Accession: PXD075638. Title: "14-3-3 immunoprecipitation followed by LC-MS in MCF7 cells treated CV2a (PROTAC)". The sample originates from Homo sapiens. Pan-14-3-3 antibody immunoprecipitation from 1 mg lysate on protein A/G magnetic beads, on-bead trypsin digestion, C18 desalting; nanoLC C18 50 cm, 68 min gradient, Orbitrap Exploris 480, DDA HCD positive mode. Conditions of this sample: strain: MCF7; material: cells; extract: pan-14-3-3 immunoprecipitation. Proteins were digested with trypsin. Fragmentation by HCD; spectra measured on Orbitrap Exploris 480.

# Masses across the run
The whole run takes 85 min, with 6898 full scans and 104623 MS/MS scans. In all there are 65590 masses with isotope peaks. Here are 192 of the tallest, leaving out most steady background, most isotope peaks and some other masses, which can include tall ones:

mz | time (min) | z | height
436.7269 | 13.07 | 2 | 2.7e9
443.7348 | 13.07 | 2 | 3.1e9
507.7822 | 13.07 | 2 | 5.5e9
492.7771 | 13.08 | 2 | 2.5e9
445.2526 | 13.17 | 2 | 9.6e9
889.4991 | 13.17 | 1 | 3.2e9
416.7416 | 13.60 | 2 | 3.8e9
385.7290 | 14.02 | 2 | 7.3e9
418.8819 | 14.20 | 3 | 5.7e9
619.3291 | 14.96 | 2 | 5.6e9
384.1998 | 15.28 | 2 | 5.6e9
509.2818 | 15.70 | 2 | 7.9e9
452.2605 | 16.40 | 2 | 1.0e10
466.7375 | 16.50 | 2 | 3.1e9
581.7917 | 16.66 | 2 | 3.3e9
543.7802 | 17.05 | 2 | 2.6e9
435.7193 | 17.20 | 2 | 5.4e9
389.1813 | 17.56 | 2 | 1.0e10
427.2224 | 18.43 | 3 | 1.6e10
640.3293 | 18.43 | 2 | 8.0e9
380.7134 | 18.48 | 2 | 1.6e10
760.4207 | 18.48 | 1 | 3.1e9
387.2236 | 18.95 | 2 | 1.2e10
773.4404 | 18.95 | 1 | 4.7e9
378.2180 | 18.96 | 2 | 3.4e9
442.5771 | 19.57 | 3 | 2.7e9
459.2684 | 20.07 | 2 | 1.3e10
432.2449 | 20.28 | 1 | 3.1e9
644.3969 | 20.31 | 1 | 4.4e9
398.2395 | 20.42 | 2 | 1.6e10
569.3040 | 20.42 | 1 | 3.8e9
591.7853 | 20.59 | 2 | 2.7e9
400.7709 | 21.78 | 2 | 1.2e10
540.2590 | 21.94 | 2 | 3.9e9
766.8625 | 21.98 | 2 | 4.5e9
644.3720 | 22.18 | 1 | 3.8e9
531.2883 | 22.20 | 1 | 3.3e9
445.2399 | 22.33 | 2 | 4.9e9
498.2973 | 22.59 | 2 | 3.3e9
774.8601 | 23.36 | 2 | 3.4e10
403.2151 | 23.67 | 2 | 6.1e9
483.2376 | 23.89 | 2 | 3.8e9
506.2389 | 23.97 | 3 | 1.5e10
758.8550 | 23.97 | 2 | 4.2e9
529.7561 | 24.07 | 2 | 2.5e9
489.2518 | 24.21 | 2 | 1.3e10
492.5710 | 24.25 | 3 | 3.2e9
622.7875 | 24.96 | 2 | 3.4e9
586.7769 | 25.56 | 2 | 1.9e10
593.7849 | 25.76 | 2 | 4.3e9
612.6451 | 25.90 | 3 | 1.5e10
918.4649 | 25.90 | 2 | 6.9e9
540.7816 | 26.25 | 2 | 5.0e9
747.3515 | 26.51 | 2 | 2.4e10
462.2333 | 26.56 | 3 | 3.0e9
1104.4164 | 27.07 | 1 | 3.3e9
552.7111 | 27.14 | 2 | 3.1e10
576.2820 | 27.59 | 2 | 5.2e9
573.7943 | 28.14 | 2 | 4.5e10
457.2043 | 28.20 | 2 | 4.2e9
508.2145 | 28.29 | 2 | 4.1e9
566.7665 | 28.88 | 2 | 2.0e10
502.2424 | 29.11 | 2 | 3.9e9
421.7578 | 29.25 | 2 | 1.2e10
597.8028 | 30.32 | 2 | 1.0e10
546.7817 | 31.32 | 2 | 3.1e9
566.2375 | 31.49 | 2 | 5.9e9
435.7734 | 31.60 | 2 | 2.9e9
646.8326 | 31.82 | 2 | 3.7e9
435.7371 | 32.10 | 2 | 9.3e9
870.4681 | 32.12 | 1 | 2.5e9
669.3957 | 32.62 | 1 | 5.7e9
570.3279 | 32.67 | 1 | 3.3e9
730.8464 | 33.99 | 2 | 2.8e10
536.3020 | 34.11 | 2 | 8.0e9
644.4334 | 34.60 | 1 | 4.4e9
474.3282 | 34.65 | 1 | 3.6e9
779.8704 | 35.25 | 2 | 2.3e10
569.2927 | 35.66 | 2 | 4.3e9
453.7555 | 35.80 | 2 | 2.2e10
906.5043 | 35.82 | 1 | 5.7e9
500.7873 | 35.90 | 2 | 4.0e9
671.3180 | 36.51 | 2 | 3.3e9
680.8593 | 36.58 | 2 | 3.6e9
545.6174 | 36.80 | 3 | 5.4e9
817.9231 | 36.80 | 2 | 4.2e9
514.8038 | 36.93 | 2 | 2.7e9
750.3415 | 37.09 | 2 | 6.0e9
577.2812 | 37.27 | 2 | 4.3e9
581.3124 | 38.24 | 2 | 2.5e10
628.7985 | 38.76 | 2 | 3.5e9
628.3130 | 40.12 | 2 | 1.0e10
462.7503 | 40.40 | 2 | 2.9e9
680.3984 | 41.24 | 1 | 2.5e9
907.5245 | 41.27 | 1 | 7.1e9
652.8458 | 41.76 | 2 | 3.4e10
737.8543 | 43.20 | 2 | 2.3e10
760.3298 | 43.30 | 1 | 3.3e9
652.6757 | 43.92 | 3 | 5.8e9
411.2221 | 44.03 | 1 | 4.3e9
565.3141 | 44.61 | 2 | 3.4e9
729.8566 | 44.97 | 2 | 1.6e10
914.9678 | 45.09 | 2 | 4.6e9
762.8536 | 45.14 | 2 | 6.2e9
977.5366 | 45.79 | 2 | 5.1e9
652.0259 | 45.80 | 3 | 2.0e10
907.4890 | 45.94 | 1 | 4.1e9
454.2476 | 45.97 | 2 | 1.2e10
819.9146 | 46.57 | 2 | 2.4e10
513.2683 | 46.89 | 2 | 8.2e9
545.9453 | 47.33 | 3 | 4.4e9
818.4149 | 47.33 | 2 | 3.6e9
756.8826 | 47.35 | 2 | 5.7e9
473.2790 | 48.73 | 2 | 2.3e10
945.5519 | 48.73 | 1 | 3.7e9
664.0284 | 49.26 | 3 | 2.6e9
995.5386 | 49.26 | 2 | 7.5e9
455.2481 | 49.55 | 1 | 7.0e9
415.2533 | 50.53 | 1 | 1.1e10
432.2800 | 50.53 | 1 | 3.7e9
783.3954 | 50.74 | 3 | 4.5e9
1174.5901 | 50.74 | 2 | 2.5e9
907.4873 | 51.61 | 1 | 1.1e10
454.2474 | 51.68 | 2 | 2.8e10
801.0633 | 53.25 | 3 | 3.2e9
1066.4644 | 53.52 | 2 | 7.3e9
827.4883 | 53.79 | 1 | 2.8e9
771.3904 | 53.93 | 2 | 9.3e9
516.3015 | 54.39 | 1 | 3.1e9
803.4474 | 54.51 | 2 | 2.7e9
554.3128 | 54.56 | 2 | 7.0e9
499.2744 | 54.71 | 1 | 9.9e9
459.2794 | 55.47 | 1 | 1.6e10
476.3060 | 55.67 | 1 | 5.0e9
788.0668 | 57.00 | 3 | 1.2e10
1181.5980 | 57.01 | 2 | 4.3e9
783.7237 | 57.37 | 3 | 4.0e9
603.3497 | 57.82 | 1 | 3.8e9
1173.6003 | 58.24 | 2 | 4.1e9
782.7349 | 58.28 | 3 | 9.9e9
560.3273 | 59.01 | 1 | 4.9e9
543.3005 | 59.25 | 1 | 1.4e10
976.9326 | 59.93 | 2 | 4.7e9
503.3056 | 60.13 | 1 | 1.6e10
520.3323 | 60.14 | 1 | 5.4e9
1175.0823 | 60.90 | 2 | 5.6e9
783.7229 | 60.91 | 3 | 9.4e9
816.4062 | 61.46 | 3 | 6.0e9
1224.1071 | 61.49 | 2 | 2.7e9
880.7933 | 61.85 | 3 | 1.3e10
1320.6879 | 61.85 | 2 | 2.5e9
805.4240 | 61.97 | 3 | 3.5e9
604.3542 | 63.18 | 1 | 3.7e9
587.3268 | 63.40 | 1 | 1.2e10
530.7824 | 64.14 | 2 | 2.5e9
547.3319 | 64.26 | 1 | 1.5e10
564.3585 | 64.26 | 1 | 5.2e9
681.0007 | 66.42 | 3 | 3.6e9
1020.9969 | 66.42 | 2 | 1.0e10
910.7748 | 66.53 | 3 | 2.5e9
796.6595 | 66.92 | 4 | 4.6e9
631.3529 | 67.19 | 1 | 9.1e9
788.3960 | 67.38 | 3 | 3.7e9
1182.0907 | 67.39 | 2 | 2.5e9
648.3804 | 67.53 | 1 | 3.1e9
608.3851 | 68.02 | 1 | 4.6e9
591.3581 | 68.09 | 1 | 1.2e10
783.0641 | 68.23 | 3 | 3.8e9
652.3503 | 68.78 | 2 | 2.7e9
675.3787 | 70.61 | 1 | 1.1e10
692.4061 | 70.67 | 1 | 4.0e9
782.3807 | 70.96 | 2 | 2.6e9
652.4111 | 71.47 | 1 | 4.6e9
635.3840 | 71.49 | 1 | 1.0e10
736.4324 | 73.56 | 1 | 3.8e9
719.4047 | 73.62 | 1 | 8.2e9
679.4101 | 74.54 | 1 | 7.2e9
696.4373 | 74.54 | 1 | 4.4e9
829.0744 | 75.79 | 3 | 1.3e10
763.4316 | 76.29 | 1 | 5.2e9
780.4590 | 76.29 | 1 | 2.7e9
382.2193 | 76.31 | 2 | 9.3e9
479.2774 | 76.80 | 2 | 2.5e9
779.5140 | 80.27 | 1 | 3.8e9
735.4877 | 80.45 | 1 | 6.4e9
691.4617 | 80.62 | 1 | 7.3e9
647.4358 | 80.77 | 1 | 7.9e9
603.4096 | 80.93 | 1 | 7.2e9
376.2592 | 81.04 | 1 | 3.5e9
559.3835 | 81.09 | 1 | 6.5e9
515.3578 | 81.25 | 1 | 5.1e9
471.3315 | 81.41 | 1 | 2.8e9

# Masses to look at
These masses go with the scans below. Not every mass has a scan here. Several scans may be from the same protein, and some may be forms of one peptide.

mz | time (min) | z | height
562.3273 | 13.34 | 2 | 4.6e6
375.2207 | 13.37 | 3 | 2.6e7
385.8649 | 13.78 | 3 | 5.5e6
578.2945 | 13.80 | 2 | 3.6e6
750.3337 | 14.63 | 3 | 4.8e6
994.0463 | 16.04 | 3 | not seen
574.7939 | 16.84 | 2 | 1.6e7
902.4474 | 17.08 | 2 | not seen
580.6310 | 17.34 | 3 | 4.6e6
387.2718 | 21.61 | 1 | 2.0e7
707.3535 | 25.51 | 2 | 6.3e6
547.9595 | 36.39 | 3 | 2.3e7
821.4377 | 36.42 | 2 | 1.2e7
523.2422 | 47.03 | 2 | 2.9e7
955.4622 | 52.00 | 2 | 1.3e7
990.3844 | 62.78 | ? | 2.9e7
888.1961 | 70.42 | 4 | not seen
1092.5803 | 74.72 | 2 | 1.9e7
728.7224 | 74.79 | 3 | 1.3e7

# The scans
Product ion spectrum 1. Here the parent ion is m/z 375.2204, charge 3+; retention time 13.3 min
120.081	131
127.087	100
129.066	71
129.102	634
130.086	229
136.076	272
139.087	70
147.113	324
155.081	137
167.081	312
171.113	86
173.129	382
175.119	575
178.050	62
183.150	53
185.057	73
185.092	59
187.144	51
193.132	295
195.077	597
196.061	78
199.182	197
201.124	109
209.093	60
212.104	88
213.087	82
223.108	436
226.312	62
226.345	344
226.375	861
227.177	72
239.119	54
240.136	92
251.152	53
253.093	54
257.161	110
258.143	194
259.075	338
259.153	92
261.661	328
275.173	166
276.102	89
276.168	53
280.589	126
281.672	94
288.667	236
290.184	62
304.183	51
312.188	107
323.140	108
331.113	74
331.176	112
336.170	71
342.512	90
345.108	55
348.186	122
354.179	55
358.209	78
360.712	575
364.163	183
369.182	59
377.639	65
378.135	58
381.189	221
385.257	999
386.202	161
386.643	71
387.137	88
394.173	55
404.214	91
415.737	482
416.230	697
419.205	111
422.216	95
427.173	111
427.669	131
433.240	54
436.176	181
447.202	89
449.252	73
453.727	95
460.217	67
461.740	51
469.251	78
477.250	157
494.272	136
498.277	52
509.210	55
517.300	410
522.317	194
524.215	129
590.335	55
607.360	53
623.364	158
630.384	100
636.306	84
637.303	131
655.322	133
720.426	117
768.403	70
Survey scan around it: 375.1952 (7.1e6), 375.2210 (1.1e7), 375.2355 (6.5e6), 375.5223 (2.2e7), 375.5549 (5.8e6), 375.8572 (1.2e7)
Interpretation: KDHLLLEQK (0.99)
Protein: Hamartin (TSC1, Q92574)
Matched peaks:
- 129.102: y1-H2O
- 517.300: y4
- 147.113: y1
- 130.086: y1-NH3
- 381.189: b3
- 258.143: y2-NH3
- 364.163: b3-NH3
- 275.173: y2
- 386.202: y3-H2O
- 477.250: b4-NH3
- 494.272: b4
- 257.161: y2-H2O
- 630.384: y5
- 259.153: y4^2
- 404.214: y3
- 590.335: b5-NH3
- 607.360: b5
- 498.277: y8^2
- 304.183: b5^2

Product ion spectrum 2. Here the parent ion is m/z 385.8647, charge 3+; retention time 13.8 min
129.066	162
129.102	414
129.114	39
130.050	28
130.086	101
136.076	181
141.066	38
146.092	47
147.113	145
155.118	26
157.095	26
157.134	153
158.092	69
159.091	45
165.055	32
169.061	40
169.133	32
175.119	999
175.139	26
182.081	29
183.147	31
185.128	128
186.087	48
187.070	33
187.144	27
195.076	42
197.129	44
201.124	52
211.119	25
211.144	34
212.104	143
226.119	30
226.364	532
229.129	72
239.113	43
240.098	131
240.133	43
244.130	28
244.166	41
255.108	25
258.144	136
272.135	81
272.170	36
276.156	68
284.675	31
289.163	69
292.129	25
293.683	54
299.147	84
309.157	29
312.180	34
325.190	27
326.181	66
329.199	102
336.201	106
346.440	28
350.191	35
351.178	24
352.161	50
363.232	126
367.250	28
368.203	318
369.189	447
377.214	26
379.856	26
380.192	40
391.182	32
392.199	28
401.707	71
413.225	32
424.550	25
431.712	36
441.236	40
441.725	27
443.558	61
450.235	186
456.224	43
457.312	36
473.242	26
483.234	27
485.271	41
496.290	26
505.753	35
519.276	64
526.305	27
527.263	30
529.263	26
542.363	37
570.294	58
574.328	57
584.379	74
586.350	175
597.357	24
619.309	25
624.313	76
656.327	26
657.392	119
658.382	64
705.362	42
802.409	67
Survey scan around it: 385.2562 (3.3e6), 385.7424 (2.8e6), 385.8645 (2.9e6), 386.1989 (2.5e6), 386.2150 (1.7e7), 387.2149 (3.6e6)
Interpretation: QQPPWKDEK (0.99)
Protein: CREB-regulated transcription coactivator 3 (CRTC3, Q6UUV7)
Matched peaks:
- 129.102: y1-H2O
- 450.235: y7^2
- 147.113: y1
- 258.144: y2-H2O
- 240.098: b2-NH3
- 130.086: y1-NH3
- 229.129: a2
- 401.707: y6^2
- 276.156: y2
- 802.409: y6
- 326.181: a3
- 519.276: y4
- 159.091: imm W
- 239.113: b2-H2O
- 705.362: y5
- 380.192: prec-NH3^3
- 431.712: b7-H2O^2
- 505.753: y8-NH3^2
- 391.182: y3
- 441.725: y7-NH3^2
- 379.856: prec-H2O^3

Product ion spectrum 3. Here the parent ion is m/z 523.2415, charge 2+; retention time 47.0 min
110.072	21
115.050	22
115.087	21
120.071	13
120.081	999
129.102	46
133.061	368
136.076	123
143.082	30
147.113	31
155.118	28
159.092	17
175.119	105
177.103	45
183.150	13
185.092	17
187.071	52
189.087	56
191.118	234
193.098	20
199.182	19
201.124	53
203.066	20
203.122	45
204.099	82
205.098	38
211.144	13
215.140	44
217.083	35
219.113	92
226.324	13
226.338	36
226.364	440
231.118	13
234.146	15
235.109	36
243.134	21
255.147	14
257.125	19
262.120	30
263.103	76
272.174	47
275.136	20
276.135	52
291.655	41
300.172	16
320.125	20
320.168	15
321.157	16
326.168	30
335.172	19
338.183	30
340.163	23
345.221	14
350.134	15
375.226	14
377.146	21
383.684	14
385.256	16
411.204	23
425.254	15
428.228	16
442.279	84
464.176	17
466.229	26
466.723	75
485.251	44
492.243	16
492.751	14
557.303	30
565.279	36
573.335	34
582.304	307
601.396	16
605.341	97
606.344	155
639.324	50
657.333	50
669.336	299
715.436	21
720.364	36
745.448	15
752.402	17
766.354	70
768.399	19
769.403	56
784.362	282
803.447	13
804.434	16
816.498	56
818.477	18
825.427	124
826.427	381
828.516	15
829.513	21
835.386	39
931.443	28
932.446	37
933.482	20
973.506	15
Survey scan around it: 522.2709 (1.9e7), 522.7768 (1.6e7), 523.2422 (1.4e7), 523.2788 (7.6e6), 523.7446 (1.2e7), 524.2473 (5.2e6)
Interpretation: GGFDSPFYR (0.99)
Protein: Hamartin (TSC1, Q92574)
Matched peaks:
- 120.081: imm F
- 582.304: y4
- 669.336: y5
- 784.362: y6
- 136.076: imm Y
- 175.119: y1
- 766.354: y6-H2O
- 485.251: y3
- 291.655: y4^2
- 565.279: y4-NH3
- 326.168: y5-H2O^2
- 338.183: y2
- 262.120: b3
- 115.050: b2
- 377.146: b4
- 320.125: internal GFD
- 335.172: y5^2
- 464.176: b5
- 321.157: y2-NH3
- 350.134: internal FDS
- 383.684: y6-H2O^2
Likely also present: AFGYYGPLR (2+), giving b2 219.113, b3 276.135, y3 385.256, y4 442.279, y5 605.341, y6 768.399, y7 825.427

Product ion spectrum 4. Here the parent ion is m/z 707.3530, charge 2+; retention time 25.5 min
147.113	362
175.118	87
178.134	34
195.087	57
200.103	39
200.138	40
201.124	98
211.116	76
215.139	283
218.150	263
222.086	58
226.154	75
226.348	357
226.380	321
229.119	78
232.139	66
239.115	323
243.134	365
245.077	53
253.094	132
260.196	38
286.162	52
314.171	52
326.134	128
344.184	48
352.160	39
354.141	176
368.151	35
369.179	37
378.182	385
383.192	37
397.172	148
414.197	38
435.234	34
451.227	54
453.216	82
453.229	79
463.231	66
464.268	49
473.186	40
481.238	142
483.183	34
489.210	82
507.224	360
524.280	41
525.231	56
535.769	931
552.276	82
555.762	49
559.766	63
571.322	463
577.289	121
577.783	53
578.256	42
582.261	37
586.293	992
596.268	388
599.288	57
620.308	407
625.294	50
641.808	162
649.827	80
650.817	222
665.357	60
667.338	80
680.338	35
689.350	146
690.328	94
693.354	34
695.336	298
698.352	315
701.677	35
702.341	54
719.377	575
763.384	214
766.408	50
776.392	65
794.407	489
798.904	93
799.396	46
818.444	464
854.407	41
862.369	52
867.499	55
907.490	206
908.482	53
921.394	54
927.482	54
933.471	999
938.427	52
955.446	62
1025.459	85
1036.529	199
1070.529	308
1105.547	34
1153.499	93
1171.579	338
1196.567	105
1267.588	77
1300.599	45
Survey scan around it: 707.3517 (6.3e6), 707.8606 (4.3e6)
Interpretation: LETHDVVIEC(cam)AK (0.99)
Protein: Hamartin (TSC1, Q92574)
Matched peaks:
- 933.471: y8
- 586.293: y10^2
- 535.769: y9^2
- 719.377: y6
- 794.407: b7
- 818.444: y7
- 620.308: y5
- 596.268: b5
- 378.182: y3
- 243.134: b2
- 147.113: y1
- 507.224: y4
- 1171.579: y10
- 239.115: internal TH
- 698.352: prec-H2O^2
- 1070.529: y9
- 695.336: b6
- 215.139: a2
- 218.150: y2
- 650.817: y11^2
- 907.490: b8
- 1036.529: b9
- 354.141: internal THD
- 641.808: y11-H2O^2
- 481.238: b4
- 253.094: internal HD
- 577.289: y10-H2O^2
- 1196.567: b10
- 201.124: y2-NH3
- 489.210: y4-H2O
- 667.338: a6
- 1267.588: b11
- 463.231: b4-H2O
- 776.392: b7-H2O
- 451.227: internal HDVV
- 577.783: y10-NH3^2
- 314.171: internal DVV
- 766.408: a7
- 625.294: b11-H2O^2
- 344.184: b3
- 578.256: b5-H2O
- 200.138: y2-H2O
- 352.160: internal HDV
- 483.183: internal ETHD

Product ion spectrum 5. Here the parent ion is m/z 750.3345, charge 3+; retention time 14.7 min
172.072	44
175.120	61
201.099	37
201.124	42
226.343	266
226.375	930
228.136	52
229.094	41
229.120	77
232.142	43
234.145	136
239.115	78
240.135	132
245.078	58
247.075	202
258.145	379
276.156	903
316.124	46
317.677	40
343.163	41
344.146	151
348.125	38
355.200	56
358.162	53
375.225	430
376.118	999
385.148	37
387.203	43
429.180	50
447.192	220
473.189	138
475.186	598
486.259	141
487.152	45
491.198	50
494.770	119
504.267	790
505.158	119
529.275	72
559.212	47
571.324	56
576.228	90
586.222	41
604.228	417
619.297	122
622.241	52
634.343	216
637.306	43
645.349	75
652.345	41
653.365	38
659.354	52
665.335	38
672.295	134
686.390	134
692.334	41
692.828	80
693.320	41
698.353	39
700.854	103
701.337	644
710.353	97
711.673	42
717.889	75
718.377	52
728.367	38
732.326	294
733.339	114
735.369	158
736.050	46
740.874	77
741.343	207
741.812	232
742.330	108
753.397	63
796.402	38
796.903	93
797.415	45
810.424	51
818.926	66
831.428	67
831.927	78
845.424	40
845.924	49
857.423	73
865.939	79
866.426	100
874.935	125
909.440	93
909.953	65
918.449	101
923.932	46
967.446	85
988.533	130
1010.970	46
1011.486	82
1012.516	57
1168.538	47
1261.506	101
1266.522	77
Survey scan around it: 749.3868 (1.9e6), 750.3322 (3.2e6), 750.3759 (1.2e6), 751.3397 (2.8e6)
Interpretation: GGGGSSSS(ph)SSELSTPEKPPHQR (0.70); or GGGGSSS(ph)SSSELSTPEKPPHQR (0.15)
Protein: Hamartin (TSC1, Q92574)
Matched peaks (best match):
- 634.343: y5
- 486.259: y8-NH3^2
- 988.533: y8
- 874.935: y16-H3PO4^2
- 494.770: y8^2
- 700.854: y12-H2O^2
- 918.449: y17-H3PO4^2
- 796.903: y14^2
- 967.446: y17^2
- 831.927: y15-H3PO4^2 iso1
- 645.349: y11^2
- 831.428: y15-H3PO4^2
- 753.397: y13^2
- 175.120: y1
- 559.212: b8-H3PO4
- 316.124: b5
- 1010.970: y18^2
- 923.932: y16^2
- 172.072: b3
- 229.094: b4
- 317.677: y5^2
- 385.148: b6-H2O
- 201.099: a4

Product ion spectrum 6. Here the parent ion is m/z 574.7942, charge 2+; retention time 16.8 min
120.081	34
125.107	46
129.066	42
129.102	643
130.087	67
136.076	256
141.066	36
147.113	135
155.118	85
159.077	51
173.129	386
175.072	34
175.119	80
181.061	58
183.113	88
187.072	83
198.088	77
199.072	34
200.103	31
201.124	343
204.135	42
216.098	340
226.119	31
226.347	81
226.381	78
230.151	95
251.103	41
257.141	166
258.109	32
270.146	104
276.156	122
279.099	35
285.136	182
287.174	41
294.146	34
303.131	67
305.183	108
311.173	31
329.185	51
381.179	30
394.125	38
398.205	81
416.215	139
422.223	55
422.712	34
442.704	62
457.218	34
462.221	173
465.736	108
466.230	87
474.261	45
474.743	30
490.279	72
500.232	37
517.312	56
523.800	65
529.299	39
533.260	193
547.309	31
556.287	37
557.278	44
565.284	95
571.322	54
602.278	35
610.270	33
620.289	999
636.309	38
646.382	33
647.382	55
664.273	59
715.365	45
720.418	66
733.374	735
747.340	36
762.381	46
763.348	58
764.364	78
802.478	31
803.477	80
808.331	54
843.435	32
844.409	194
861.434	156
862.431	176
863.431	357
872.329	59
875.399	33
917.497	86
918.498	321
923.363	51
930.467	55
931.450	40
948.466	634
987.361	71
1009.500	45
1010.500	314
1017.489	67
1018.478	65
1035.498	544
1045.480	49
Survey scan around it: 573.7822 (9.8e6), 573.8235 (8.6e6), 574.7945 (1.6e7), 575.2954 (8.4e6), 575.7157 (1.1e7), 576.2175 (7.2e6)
Interpretation: LSSQISAGEEK (0.99)
Protein: Protein LYRIC (MTDH, Q86UE4)
Matched peaks:
- 620.289: y6
- 733.374: y7
- 129.102: y1-H2O
- 948.466: y9
- 1035.498: y10
- 173.129: a2
- 201.124: b2
- 216.098: internal SQ
- 844.409: y8-NH3
- 533.260: y5
- 462.221: y4
- 861.434: y8
- 416.215: b4
- 147.113: y1
- 276.156: y2
- 465.736: y9-H2O^2
- 270.146: b3-H2O
- 183.113: b2-H2O
- 187.072: internal GE
- 398.205: b4-H2O
- 198.088: internal SQ-H2O
- 1017.489: y10-H2O
- 130.087: y1-NH3
- 303.131: internal SSQ
- 1018.478: y10-NH3
- 159.077: internal SA
- 329.185: internal SQI
- 715.365: y7-H2O
- 129.066: internal AG
- 529.299: b5
- 141.066: internal SA-H2O
- 602.278: y6-H2O
- 175.072: internal SS
- 258.109: internal AGE
- 311.173: internal SQI-H2O
Likely also present: TKDGVVEITGK (2+), giving y2 204.135, b2 230.151, y3 305.183, y5 547.309, y6 646.382, y9 917.497

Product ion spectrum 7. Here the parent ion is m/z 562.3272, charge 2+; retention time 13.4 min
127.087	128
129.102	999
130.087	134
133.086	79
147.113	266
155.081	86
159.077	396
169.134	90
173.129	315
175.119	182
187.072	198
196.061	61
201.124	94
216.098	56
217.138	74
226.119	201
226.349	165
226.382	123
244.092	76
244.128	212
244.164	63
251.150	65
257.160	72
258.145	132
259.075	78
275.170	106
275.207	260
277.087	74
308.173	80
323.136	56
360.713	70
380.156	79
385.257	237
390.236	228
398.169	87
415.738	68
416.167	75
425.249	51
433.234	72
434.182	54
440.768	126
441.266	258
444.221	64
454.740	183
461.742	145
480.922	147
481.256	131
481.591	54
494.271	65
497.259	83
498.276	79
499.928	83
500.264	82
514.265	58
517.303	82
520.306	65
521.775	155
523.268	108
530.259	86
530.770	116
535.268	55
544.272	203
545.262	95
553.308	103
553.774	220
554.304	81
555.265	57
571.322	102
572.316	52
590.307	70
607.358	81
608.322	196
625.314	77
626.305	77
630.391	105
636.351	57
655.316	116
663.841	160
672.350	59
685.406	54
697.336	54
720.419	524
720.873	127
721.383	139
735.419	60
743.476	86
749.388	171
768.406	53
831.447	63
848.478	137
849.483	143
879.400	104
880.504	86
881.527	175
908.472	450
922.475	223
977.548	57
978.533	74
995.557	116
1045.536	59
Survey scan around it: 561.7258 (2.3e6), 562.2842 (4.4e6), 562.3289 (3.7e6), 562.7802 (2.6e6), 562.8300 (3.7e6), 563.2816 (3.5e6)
The same neutral mass as scan 1, in a different charge state and at about the same time. Recurring here: scan 1's b4, b5, y1, y2, y4, y5 and y8^2.
Interpretation: KDHLLLEQK (0.99)
Protein: Hamartin (TSC1, Q92574)
Matched peaks:
- 129.102: y1-H2O
- 147.113: y1
- 244.128: b2
- 226.119: b2-H2O
- 849.483: b7
- 130.087: y1-NH3
- 258.145: y2-NH3
- 440.768: y7^2
- 995.557: y8
- 275.170: y2
- 630.391: y5
- 743.476: y6
- 500.264: y4-NH3
- 517.303: y4
- 607.358: b5
- 498.276: y8^2
- 978.533: y8-NH3
- 257.160: y2-H2O
- 494.271: b4
- 977.548: b8
- 425.249: b7^2

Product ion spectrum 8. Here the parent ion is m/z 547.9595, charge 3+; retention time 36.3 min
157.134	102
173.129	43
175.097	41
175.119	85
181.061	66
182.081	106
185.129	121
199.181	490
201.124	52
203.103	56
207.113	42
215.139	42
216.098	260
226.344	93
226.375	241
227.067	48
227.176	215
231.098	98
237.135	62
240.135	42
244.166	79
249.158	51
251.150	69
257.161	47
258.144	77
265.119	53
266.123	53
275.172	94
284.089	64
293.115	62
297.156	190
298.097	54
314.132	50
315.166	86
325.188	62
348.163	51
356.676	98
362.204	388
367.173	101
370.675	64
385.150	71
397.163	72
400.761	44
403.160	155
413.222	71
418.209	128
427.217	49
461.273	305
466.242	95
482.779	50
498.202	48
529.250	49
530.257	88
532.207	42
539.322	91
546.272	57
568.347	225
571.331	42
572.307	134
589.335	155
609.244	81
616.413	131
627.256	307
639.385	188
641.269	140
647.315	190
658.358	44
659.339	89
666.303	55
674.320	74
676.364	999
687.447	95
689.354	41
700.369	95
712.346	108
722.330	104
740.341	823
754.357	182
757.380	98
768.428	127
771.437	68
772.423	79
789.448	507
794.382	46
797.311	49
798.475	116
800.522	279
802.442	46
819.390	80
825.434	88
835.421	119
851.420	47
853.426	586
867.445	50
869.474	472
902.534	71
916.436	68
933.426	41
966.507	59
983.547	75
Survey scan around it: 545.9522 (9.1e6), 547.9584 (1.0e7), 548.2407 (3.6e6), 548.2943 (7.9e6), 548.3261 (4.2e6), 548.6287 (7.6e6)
Interpretation: VC(cam)HTELLLSQVSQK (0.99)
Protein: Hamartin (TSC1, Q92574)
Matched peaks:
- 676.364: y6
- 740.341: b6
- 853.426: b7
- 789.448: y7
- 199.181: internal LL-CO
- 362.204: y3
- 627.256: b5
- 461.273: y4
- 216.098: internal SQ
- 227.176: internal LL
- 297.156: internal SQV-H2O
- 589.335: y5
- 572.307: y5-NH3
- 418.209: b7-H2O^2
- 835.421: b7-H2O
- 712.346: a6
- 722.330: b6-H2O
- 231.098: internal TE
- 275.172: y2
- 659.339: y6-NH3
- 825.434: a7
- 315.166: internal SQV
- 609.244: b5-H2O
- 772.423: y7-NH3
- 258.144: y2-NH3
- 397.163: b3
- 902.534: y8
- 771.437: y7-H2O
- 370.675: b6^2
- 966.507: b8
- 203.103: internal TE-CO
- 298.097: internal C(cam)H
- 201.124: internal LS
- 314.132: b5^2
- 427.217: b7^2
- 257.161: y2-H2O
- 658.358: y6-H2O
- 173.129: internal LS-CO

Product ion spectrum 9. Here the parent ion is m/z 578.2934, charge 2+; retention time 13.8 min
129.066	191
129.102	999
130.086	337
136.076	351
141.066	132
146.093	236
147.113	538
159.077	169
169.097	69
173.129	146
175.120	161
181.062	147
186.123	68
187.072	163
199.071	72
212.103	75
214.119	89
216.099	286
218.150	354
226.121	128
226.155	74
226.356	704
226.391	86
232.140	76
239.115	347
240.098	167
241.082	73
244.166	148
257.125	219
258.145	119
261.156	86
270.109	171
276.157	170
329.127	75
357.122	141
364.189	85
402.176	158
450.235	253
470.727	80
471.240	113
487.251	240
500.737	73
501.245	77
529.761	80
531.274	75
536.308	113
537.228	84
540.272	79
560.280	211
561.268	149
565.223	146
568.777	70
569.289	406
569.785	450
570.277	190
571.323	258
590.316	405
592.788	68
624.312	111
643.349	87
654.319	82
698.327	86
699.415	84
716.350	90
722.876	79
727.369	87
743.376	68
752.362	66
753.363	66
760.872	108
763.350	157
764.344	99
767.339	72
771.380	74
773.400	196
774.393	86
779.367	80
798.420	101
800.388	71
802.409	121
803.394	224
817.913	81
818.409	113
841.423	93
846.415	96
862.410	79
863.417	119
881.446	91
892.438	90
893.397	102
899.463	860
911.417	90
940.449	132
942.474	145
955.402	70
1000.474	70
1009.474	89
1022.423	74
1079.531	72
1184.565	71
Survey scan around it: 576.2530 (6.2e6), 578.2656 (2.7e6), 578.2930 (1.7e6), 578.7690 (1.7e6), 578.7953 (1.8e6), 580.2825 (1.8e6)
The same neutral mass as scan 2, at another charge and at about the same time. Recurring here: that scan's y1, y2, y6 and y7^2.
Interpretation: QQPPWKDEK (0.90)
Protein: CREB-regulated transcription coactivator 3 (CRTC3, Q6UUV7)
Matched peaks:
- 129.102: y1-H2O
- 899.463: y7
- 147.113: y1
- 569.785: prec-NH3^2
- 569.289: prec-H2O^2
- 239.115: b2-H2O
- 130.086: y1-NH3
- 450.235: y7^2
- 257.125: b2
- 276.157: y2
- 240.098: b2-NH3
- 802.409: y6
- 258.145: y2-H2O
- 624.312: internal PPWKD
- 881.446: y7-H2O
- 1009.474: b8
- 753.363: internal PPWKDE

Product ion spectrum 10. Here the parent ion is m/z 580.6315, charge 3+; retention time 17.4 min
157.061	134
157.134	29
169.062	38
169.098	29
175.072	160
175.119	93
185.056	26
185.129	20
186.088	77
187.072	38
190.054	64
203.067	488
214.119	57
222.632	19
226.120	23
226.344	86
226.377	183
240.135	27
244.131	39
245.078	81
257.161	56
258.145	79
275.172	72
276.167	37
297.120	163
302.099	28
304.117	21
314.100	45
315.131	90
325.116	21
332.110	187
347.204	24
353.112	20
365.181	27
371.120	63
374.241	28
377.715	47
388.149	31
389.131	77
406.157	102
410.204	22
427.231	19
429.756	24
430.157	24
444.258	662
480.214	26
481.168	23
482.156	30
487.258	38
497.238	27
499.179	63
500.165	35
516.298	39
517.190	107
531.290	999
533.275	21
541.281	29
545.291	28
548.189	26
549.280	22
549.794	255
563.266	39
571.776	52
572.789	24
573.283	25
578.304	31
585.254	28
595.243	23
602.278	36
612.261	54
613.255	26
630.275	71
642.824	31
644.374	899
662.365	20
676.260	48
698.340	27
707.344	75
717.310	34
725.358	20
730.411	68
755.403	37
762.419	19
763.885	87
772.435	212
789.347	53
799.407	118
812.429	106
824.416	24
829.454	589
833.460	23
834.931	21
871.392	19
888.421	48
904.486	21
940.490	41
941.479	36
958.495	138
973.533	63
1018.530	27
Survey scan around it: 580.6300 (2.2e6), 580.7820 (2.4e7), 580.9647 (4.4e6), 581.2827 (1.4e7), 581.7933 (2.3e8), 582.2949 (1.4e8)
Interpretation: AAALEEHNAAMKDQLK (0.70); or AAALEEHNAAMKDLQK (0.20)
Protein: Hamartin (TSC1, Q92574), if the peptide is right
Matched peaks (best match):
- 799.407: y14^2
- 763.885: y13^2
- 707.344: y12^2
- 214.119: b3
- 642.824: y11^2
- 578.304: y10^2
- 1018.530: y9
- 698.340: y12-H2O^2
- 833.460: y7
- 834.931: y15^2
- 533.275: y14^3
- 904.486: y8
- 762.419: y6
Likely also present: SDEGQLSPATR (2+), giving y1 175.119, b2 203.067, y2 276.167, b3 332.110, y3 347.204, b4 389.131, y4 444.258, b5 517.190, y5 531.290, b6 630.275, y6 644.374, b7 717.310, y7 772.435, y8 829.454, y9 958.495

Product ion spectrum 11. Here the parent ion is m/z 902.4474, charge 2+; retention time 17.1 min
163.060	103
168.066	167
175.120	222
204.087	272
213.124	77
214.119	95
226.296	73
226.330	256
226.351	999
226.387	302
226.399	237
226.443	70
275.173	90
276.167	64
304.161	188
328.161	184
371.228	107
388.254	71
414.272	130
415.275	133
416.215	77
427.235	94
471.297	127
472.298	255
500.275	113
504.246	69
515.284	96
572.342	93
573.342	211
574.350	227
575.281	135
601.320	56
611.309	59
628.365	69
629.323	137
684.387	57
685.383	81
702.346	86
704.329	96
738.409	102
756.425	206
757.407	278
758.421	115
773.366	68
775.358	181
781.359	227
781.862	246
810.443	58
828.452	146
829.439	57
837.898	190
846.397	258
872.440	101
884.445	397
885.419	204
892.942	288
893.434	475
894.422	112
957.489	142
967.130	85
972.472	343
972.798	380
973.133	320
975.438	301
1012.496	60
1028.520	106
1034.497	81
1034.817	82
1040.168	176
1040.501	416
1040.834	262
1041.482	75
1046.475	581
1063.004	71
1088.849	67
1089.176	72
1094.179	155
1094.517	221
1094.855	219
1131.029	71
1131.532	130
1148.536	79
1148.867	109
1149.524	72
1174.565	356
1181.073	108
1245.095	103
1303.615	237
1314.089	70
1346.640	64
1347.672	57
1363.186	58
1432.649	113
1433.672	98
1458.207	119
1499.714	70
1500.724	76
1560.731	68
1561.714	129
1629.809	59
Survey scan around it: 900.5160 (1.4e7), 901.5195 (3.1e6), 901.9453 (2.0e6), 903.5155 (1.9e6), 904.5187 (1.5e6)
Interpretation: KLEEEKAEAAEAAEER as its M+1 isotope (0.99)
Protein: Hamartin (TSC1, Q92574)
Matched peaks:
- 1046.475: y10
- 893.434: prec-NH3^2
- 1174.565: y11
- 975.438: y9
- 892.942: prec-H2O^2
- 757.407: b6
- 846.397: y8
- 781.862: y14^2 iso1
- 1303.615: y12
- 781.359: y14^2
- 175.120: y1
- 837.898: y15^2
- 304.161: y2
- 775.358: y7
- 828.452: b7
- 957.489: b8
- 629.323: b5
- 575.281: y5
- 1561.714: y14
- 1432.649: y13
- 500.275: b4
- 371.228: b3
- 1028.520: b9
- 704.329: y6
- 1500.724: b14 iso1
- 1499.714: b14
- 504.246: y4
- 611.309: b5-H2O
- 810.443: b7-H2O
- 601.320: a5

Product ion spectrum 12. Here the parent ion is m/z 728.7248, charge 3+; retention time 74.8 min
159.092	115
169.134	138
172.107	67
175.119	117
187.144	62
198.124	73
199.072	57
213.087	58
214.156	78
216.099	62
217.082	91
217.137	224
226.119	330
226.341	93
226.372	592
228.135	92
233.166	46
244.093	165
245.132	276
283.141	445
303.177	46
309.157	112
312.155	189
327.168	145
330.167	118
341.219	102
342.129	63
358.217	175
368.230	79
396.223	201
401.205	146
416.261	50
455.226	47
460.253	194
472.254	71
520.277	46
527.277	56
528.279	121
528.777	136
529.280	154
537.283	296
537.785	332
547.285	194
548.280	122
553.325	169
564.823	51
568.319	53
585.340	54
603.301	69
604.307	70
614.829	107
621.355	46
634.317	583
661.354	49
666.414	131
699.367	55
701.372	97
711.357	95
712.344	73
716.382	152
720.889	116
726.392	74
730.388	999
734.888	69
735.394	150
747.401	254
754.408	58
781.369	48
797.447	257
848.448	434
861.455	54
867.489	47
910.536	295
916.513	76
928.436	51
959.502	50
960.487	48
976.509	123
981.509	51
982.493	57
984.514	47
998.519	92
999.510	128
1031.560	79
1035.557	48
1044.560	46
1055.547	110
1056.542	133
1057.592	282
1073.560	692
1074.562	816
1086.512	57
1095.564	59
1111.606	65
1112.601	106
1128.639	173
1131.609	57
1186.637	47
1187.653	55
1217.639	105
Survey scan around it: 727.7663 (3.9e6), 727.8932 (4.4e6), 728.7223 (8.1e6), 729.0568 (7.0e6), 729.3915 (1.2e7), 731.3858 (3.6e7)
Interpretation: LMLLNMPGQLPQTLSSPSTR (0.99)
Protein: Hamartin (TSC1, Q92574)
Matched peaks:
- 1074.562: y10 iso1
- 1073.560: y10
- 634.317: y6
- 283.141: internal PGQ
- 848.448: y8
- 537.785: y10^2 iso1
- 537.283: y10^2
- 245.132: b2
- 747.401: y7
- 217.137: a2
- 396.223: internal PGQL
- 547.285: y5
- 460.253: y4
- 358.217: b3
- 529.280: y5-H2O
- 716.382: b6
- 327.168: internal PQT
- 528.777: y10-NH3^2
- 1056.542: y10-NH3
- 976.509: y9
- 528.279: y10-H2O^2
- 175.119: y1
- 309.157: internal PQT-H2O
- 1055.547: y10-H2O
- 341.219: internal LLN
- 998.519: b9
- 734.888: y14^2
- 1111.606: b10
- 699.367: b6-NH3
- 585.340: b5
- 568.319: b5-NH3
- 1186.637: y11

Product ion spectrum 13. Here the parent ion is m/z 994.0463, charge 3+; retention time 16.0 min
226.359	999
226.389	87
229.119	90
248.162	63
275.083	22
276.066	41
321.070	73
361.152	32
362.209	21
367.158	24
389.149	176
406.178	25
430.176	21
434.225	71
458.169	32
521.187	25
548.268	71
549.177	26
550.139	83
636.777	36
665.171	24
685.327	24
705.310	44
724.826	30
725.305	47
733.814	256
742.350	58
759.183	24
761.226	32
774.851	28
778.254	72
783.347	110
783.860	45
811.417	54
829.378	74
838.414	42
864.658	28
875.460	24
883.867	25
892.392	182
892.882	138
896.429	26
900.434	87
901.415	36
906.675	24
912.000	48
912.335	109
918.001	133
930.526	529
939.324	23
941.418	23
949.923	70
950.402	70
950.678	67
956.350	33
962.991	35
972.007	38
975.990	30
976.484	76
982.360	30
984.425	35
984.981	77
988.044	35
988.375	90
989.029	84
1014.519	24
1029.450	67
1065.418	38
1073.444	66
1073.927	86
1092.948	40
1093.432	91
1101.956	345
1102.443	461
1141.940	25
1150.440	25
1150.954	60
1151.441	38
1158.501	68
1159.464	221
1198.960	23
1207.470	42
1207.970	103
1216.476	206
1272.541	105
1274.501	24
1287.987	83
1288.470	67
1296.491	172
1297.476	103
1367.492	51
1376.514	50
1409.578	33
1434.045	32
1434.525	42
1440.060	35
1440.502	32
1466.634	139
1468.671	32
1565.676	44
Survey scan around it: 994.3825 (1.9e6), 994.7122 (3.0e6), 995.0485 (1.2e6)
Interpretation: LDC(cam)C(cam)NDGC(cam)SDSMVGHNEEASGHNGETK (0.99)
Protein: Hamartin (TSC1, Q92574)
Matched peaks:
- 1101.956: y21^2
- 733.814: y14^2
- 1159.464: y22^2
- 1216.476: y23^2
- 892.392: y17^2
- 389.149: b3
- 1296.491: y24^2
- 1466.634: y14
- 783.347: y15^2
- 1272.541: y12
- 1207.970: y23-NH3^2
- 1093.432: y21-NH3^2
- 229.119: b2
- 988.375: prec-NH3^3
- 900.434: y9
- 1287.987: y24-NH3^2
- 550.139: internal DC(cam)C(cam)N
- 829.378: y8
- 321.070: internal C(cam)C(cam)
- 778.254: b6
- 548.268: y5
- 434.225: y4
- 1158.501: y11
- 1029.450: y10
- 1073.444: y20^2
- 248.162: y2
- 1150.954: y22-NH3^2
- 742.350: y7
- 1367.492: y25-H2O^2
- 1376.514: y25^2
- 725.305: y14-NH3^2
- 1565.676: y15
- 705.310: y13^2
- 1207.470: y23-H2O^2
- 276.066: internal DC(cam)
- 1092.948: y21-H2O^2
- 636.777: y12^2
- 988.044: prec-H2O^3
- 984.425: y19-H2O^2
- 956.350: y26^3
- 1409.578: y13
- 761.226: b6-NH3
- 361.152: a3
- 1434.045: y26^2
- 774.851: y15-NH3^2
- 549.177: b4
- 883.867: y17-NH3^2
- 1150.440: y22-H2O^2
- 521.187: a4
- 685.327: y6
- 275.083: internal C(cam)N

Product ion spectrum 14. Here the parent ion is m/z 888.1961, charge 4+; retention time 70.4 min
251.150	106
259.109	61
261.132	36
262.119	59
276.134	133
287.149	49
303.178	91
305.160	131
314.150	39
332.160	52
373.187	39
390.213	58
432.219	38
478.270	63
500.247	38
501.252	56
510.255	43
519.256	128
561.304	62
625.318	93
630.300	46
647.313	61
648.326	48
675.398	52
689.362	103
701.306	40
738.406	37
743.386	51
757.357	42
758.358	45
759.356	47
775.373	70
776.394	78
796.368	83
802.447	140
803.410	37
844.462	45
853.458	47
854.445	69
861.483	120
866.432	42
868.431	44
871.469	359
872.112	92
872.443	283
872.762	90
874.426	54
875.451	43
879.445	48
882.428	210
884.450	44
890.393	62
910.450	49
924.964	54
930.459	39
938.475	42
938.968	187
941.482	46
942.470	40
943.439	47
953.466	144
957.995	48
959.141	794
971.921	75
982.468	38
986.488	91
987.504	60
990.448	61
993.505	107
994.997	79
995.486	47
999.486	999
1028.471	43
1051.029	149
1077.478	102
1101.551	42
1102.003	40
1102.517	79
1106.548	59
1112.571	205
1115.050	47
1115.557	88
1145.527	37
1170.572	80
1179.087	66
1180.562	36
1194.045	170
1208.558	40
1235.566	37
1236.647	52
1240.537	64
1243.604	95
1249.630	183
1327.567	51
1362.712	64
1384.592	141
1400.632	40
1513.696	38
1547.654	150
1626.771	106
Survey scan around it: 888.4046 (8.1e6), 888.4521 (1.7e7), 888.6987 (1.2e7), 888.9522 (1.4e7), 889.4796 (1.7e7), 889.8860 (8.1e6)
Interpretation: unknown

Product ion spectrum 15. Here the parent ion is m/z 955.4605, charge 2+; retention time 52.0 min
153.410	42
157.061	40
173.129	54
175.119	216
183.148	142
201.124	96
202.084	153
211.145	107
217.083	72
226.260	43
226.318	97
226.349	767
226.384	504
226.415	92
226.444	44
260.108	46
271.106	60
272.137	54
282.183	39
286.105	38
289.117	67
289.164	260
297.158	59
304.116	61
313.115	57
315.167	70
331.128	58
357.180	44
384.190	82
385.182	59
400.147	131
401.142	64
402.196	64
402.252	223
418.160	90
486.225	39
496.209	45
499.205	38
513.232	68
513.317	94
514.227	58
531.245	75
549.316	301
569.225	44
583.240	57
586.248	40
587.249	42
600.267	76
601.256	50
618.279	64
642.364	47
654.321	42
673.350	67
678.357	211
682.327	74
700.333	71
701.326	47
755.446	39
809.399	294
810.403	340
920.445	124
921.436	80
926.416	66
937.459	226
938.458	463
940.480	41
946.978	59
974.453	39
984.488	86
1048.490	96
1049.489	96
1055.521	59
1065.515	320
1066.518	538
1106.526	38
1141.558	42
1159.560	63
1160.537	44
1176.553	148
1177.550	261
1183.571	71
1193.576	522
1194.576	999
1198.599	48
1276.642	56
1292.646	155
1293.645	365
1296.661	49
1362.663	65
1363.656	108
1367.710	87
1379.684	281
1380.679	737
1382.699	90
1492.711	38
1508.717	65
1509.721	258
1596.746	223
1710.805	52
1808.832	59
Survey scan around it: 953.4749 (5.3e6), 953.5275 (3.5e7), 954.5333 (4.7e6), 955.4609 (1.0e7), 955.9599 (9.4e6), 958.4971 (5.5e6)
Interpretation: LSNSESVQQQMEFLNR (0.99)
Protein: Hamartin (TSC1, Q92574)
Matched peaks:
- 1193.576: y9
- 1065.515: y8
- 549.316: y4
- 809.399: y6
- 1379.684: y11
- 289.164: y2
- 937.459: y7
- 402.252: y3
- 175.119: y1
- 678.357: y5
- 1292.646: y10
- 1176.553: y9-NH3
- 920.445: y7-NH3
- 1363.656: y11-NH3 iso1
- 1049.489: y8-NH3 iso1
- 1048.490: y8-NH3
- 201.124: b2
- 418.160: internal SNSE
- 384.190: b4-H2O
- 600.267: b6-H2O
- 531.245: b5
- 315.167: b3
- 513.232: b5-H2O
- 289.117: internal SNS
- 1362.663: y11-NH3
- 1508.717: y12
- 618.279: b6
- 402.196: b4
- 304.116: internal SES
- 271.106: internal SNS-H2O
- 297.158: b3-H2O
- 385.182: internal QQQ
- 331.128: internal NSE
- 313.115: internal NSE-H2O
- 272.137: y2-NH3
- 173.129: a2
- 601.256: b6-NH3
- 286.105: internal SES-H2O

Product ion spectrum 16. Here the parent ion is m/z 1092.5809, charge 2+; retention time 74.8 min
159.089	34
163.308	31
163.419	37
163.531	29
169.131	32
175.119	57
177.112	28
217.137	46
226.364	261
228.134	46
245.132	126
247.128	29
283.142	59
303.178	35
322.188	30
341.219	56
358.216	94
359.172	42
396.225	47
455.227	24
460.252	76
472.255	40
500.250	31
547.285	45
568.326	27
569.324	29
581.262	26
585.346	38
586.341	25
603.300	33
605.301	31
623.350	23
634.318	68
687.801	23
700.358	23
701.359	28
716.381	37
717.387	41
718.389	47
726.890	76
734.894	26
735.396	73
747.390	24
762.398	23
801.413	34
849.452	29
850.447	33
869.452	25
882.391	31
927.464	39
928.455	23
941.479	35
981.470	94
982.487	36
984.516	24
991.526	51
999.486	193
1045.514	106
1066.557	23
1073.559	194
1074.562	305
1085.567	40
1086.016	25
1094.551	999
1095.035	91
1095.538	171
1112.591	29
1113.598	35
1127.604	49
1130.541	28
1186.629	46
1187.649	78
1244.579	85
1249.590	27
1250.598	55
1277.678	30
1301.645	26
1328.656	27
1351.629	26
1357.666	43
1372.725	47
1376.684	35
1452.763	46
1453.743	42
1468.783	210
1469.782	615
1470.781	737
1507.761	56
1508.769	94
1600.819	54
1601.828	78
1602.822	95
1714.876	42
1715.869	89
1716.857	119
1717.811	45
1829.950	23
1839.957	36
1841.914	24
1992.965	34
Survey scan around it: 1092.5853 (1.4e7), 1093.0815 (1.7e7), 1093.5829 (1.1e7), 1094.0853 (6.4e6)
Same neutral mass as scan 12, in a different charge state and at about the same time. The peaks in common include that scan's y1, y4, y5, y6, y7, y10, y11 and y14^2.
Interpretation: LMLLNMPGQLPQTLSSPSTR (0.98)
Protein: Hamartin (TSC1, Q92574)
Matched peaks:
- 1468.783: y14
- 1073.559: y10
- 245.132: b2
- 358.216: b3
- 460.252: y4
- 634.318: y6
- 175.119: y1
- 1186.629: y11
- 217.137: a2
- 547.285: y5
- 585.346: b5
- 716.381: b6
- 568.326: b5-NH3
- 734.894: y14^2
- 747.390: y7

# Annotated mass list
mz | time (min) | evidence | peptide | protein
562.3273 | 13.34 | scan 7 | KDHLLLEQK | TSC1
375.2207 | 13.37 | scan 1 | KDHLLLEQK | TSC1
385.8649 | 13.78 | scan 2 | QQPPWKDEK | CRTC3
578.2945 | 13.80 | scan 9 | QQPPWKDEK | CRTC3
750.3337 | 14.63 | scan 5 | GGGGSSSS(ph)SSELSTPEKPPHQR (site uncertain) | TSC1
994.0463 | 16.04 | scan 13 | LDC(cam)C(cam)NDGC(cam)SDSMVGHNEEASGHNGETK | TSC1
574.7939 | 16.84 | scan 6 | LSSQISAGEEK | MTDH
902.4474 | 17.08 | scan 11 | KLEEEKAEAAEAAEER as its M+1 isotope | TSC1
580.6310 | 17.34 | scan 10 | AAALEEHNAAMKDQLK (uncertain) | TSC1, if the peptide is right
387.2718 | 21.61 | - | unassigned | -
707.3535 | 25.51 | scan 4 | LETHDVVIEC(cam)AK | TSC1
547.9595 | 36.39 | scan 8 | VC(cam)HTELLLSQVSQK | TSC1
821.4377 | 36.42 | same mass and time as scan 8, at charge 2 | VC(cam)HTELLLSQVSQK | TSC1
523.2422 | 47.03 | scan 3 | GGFDSPFYR | TSC1
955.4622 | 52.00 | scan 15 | LSNSESVQQQMEFLNR | TSC1
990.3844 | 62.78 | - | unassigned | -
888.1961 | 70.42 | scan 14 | unassigned | -
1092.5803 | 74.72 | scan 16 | LMLLNMPGQLPQTLSSPSTR | TSC1
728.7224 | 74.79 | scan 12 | LMLLNMPGQLPQTLSSPSTR | TSC1

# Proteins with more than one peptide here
- Scans 1, 3, 4, 5, 7, 8, 11, 12, 13, 15 and 16: 9 peptides of Hamartin (TSC1, Q92574). These scans cover residues 250-261, 317-336, 501-509, 821-850, 919-927, 977-1019 and 1034-1055 of its 1164 residues. Scan 10 may belong here too.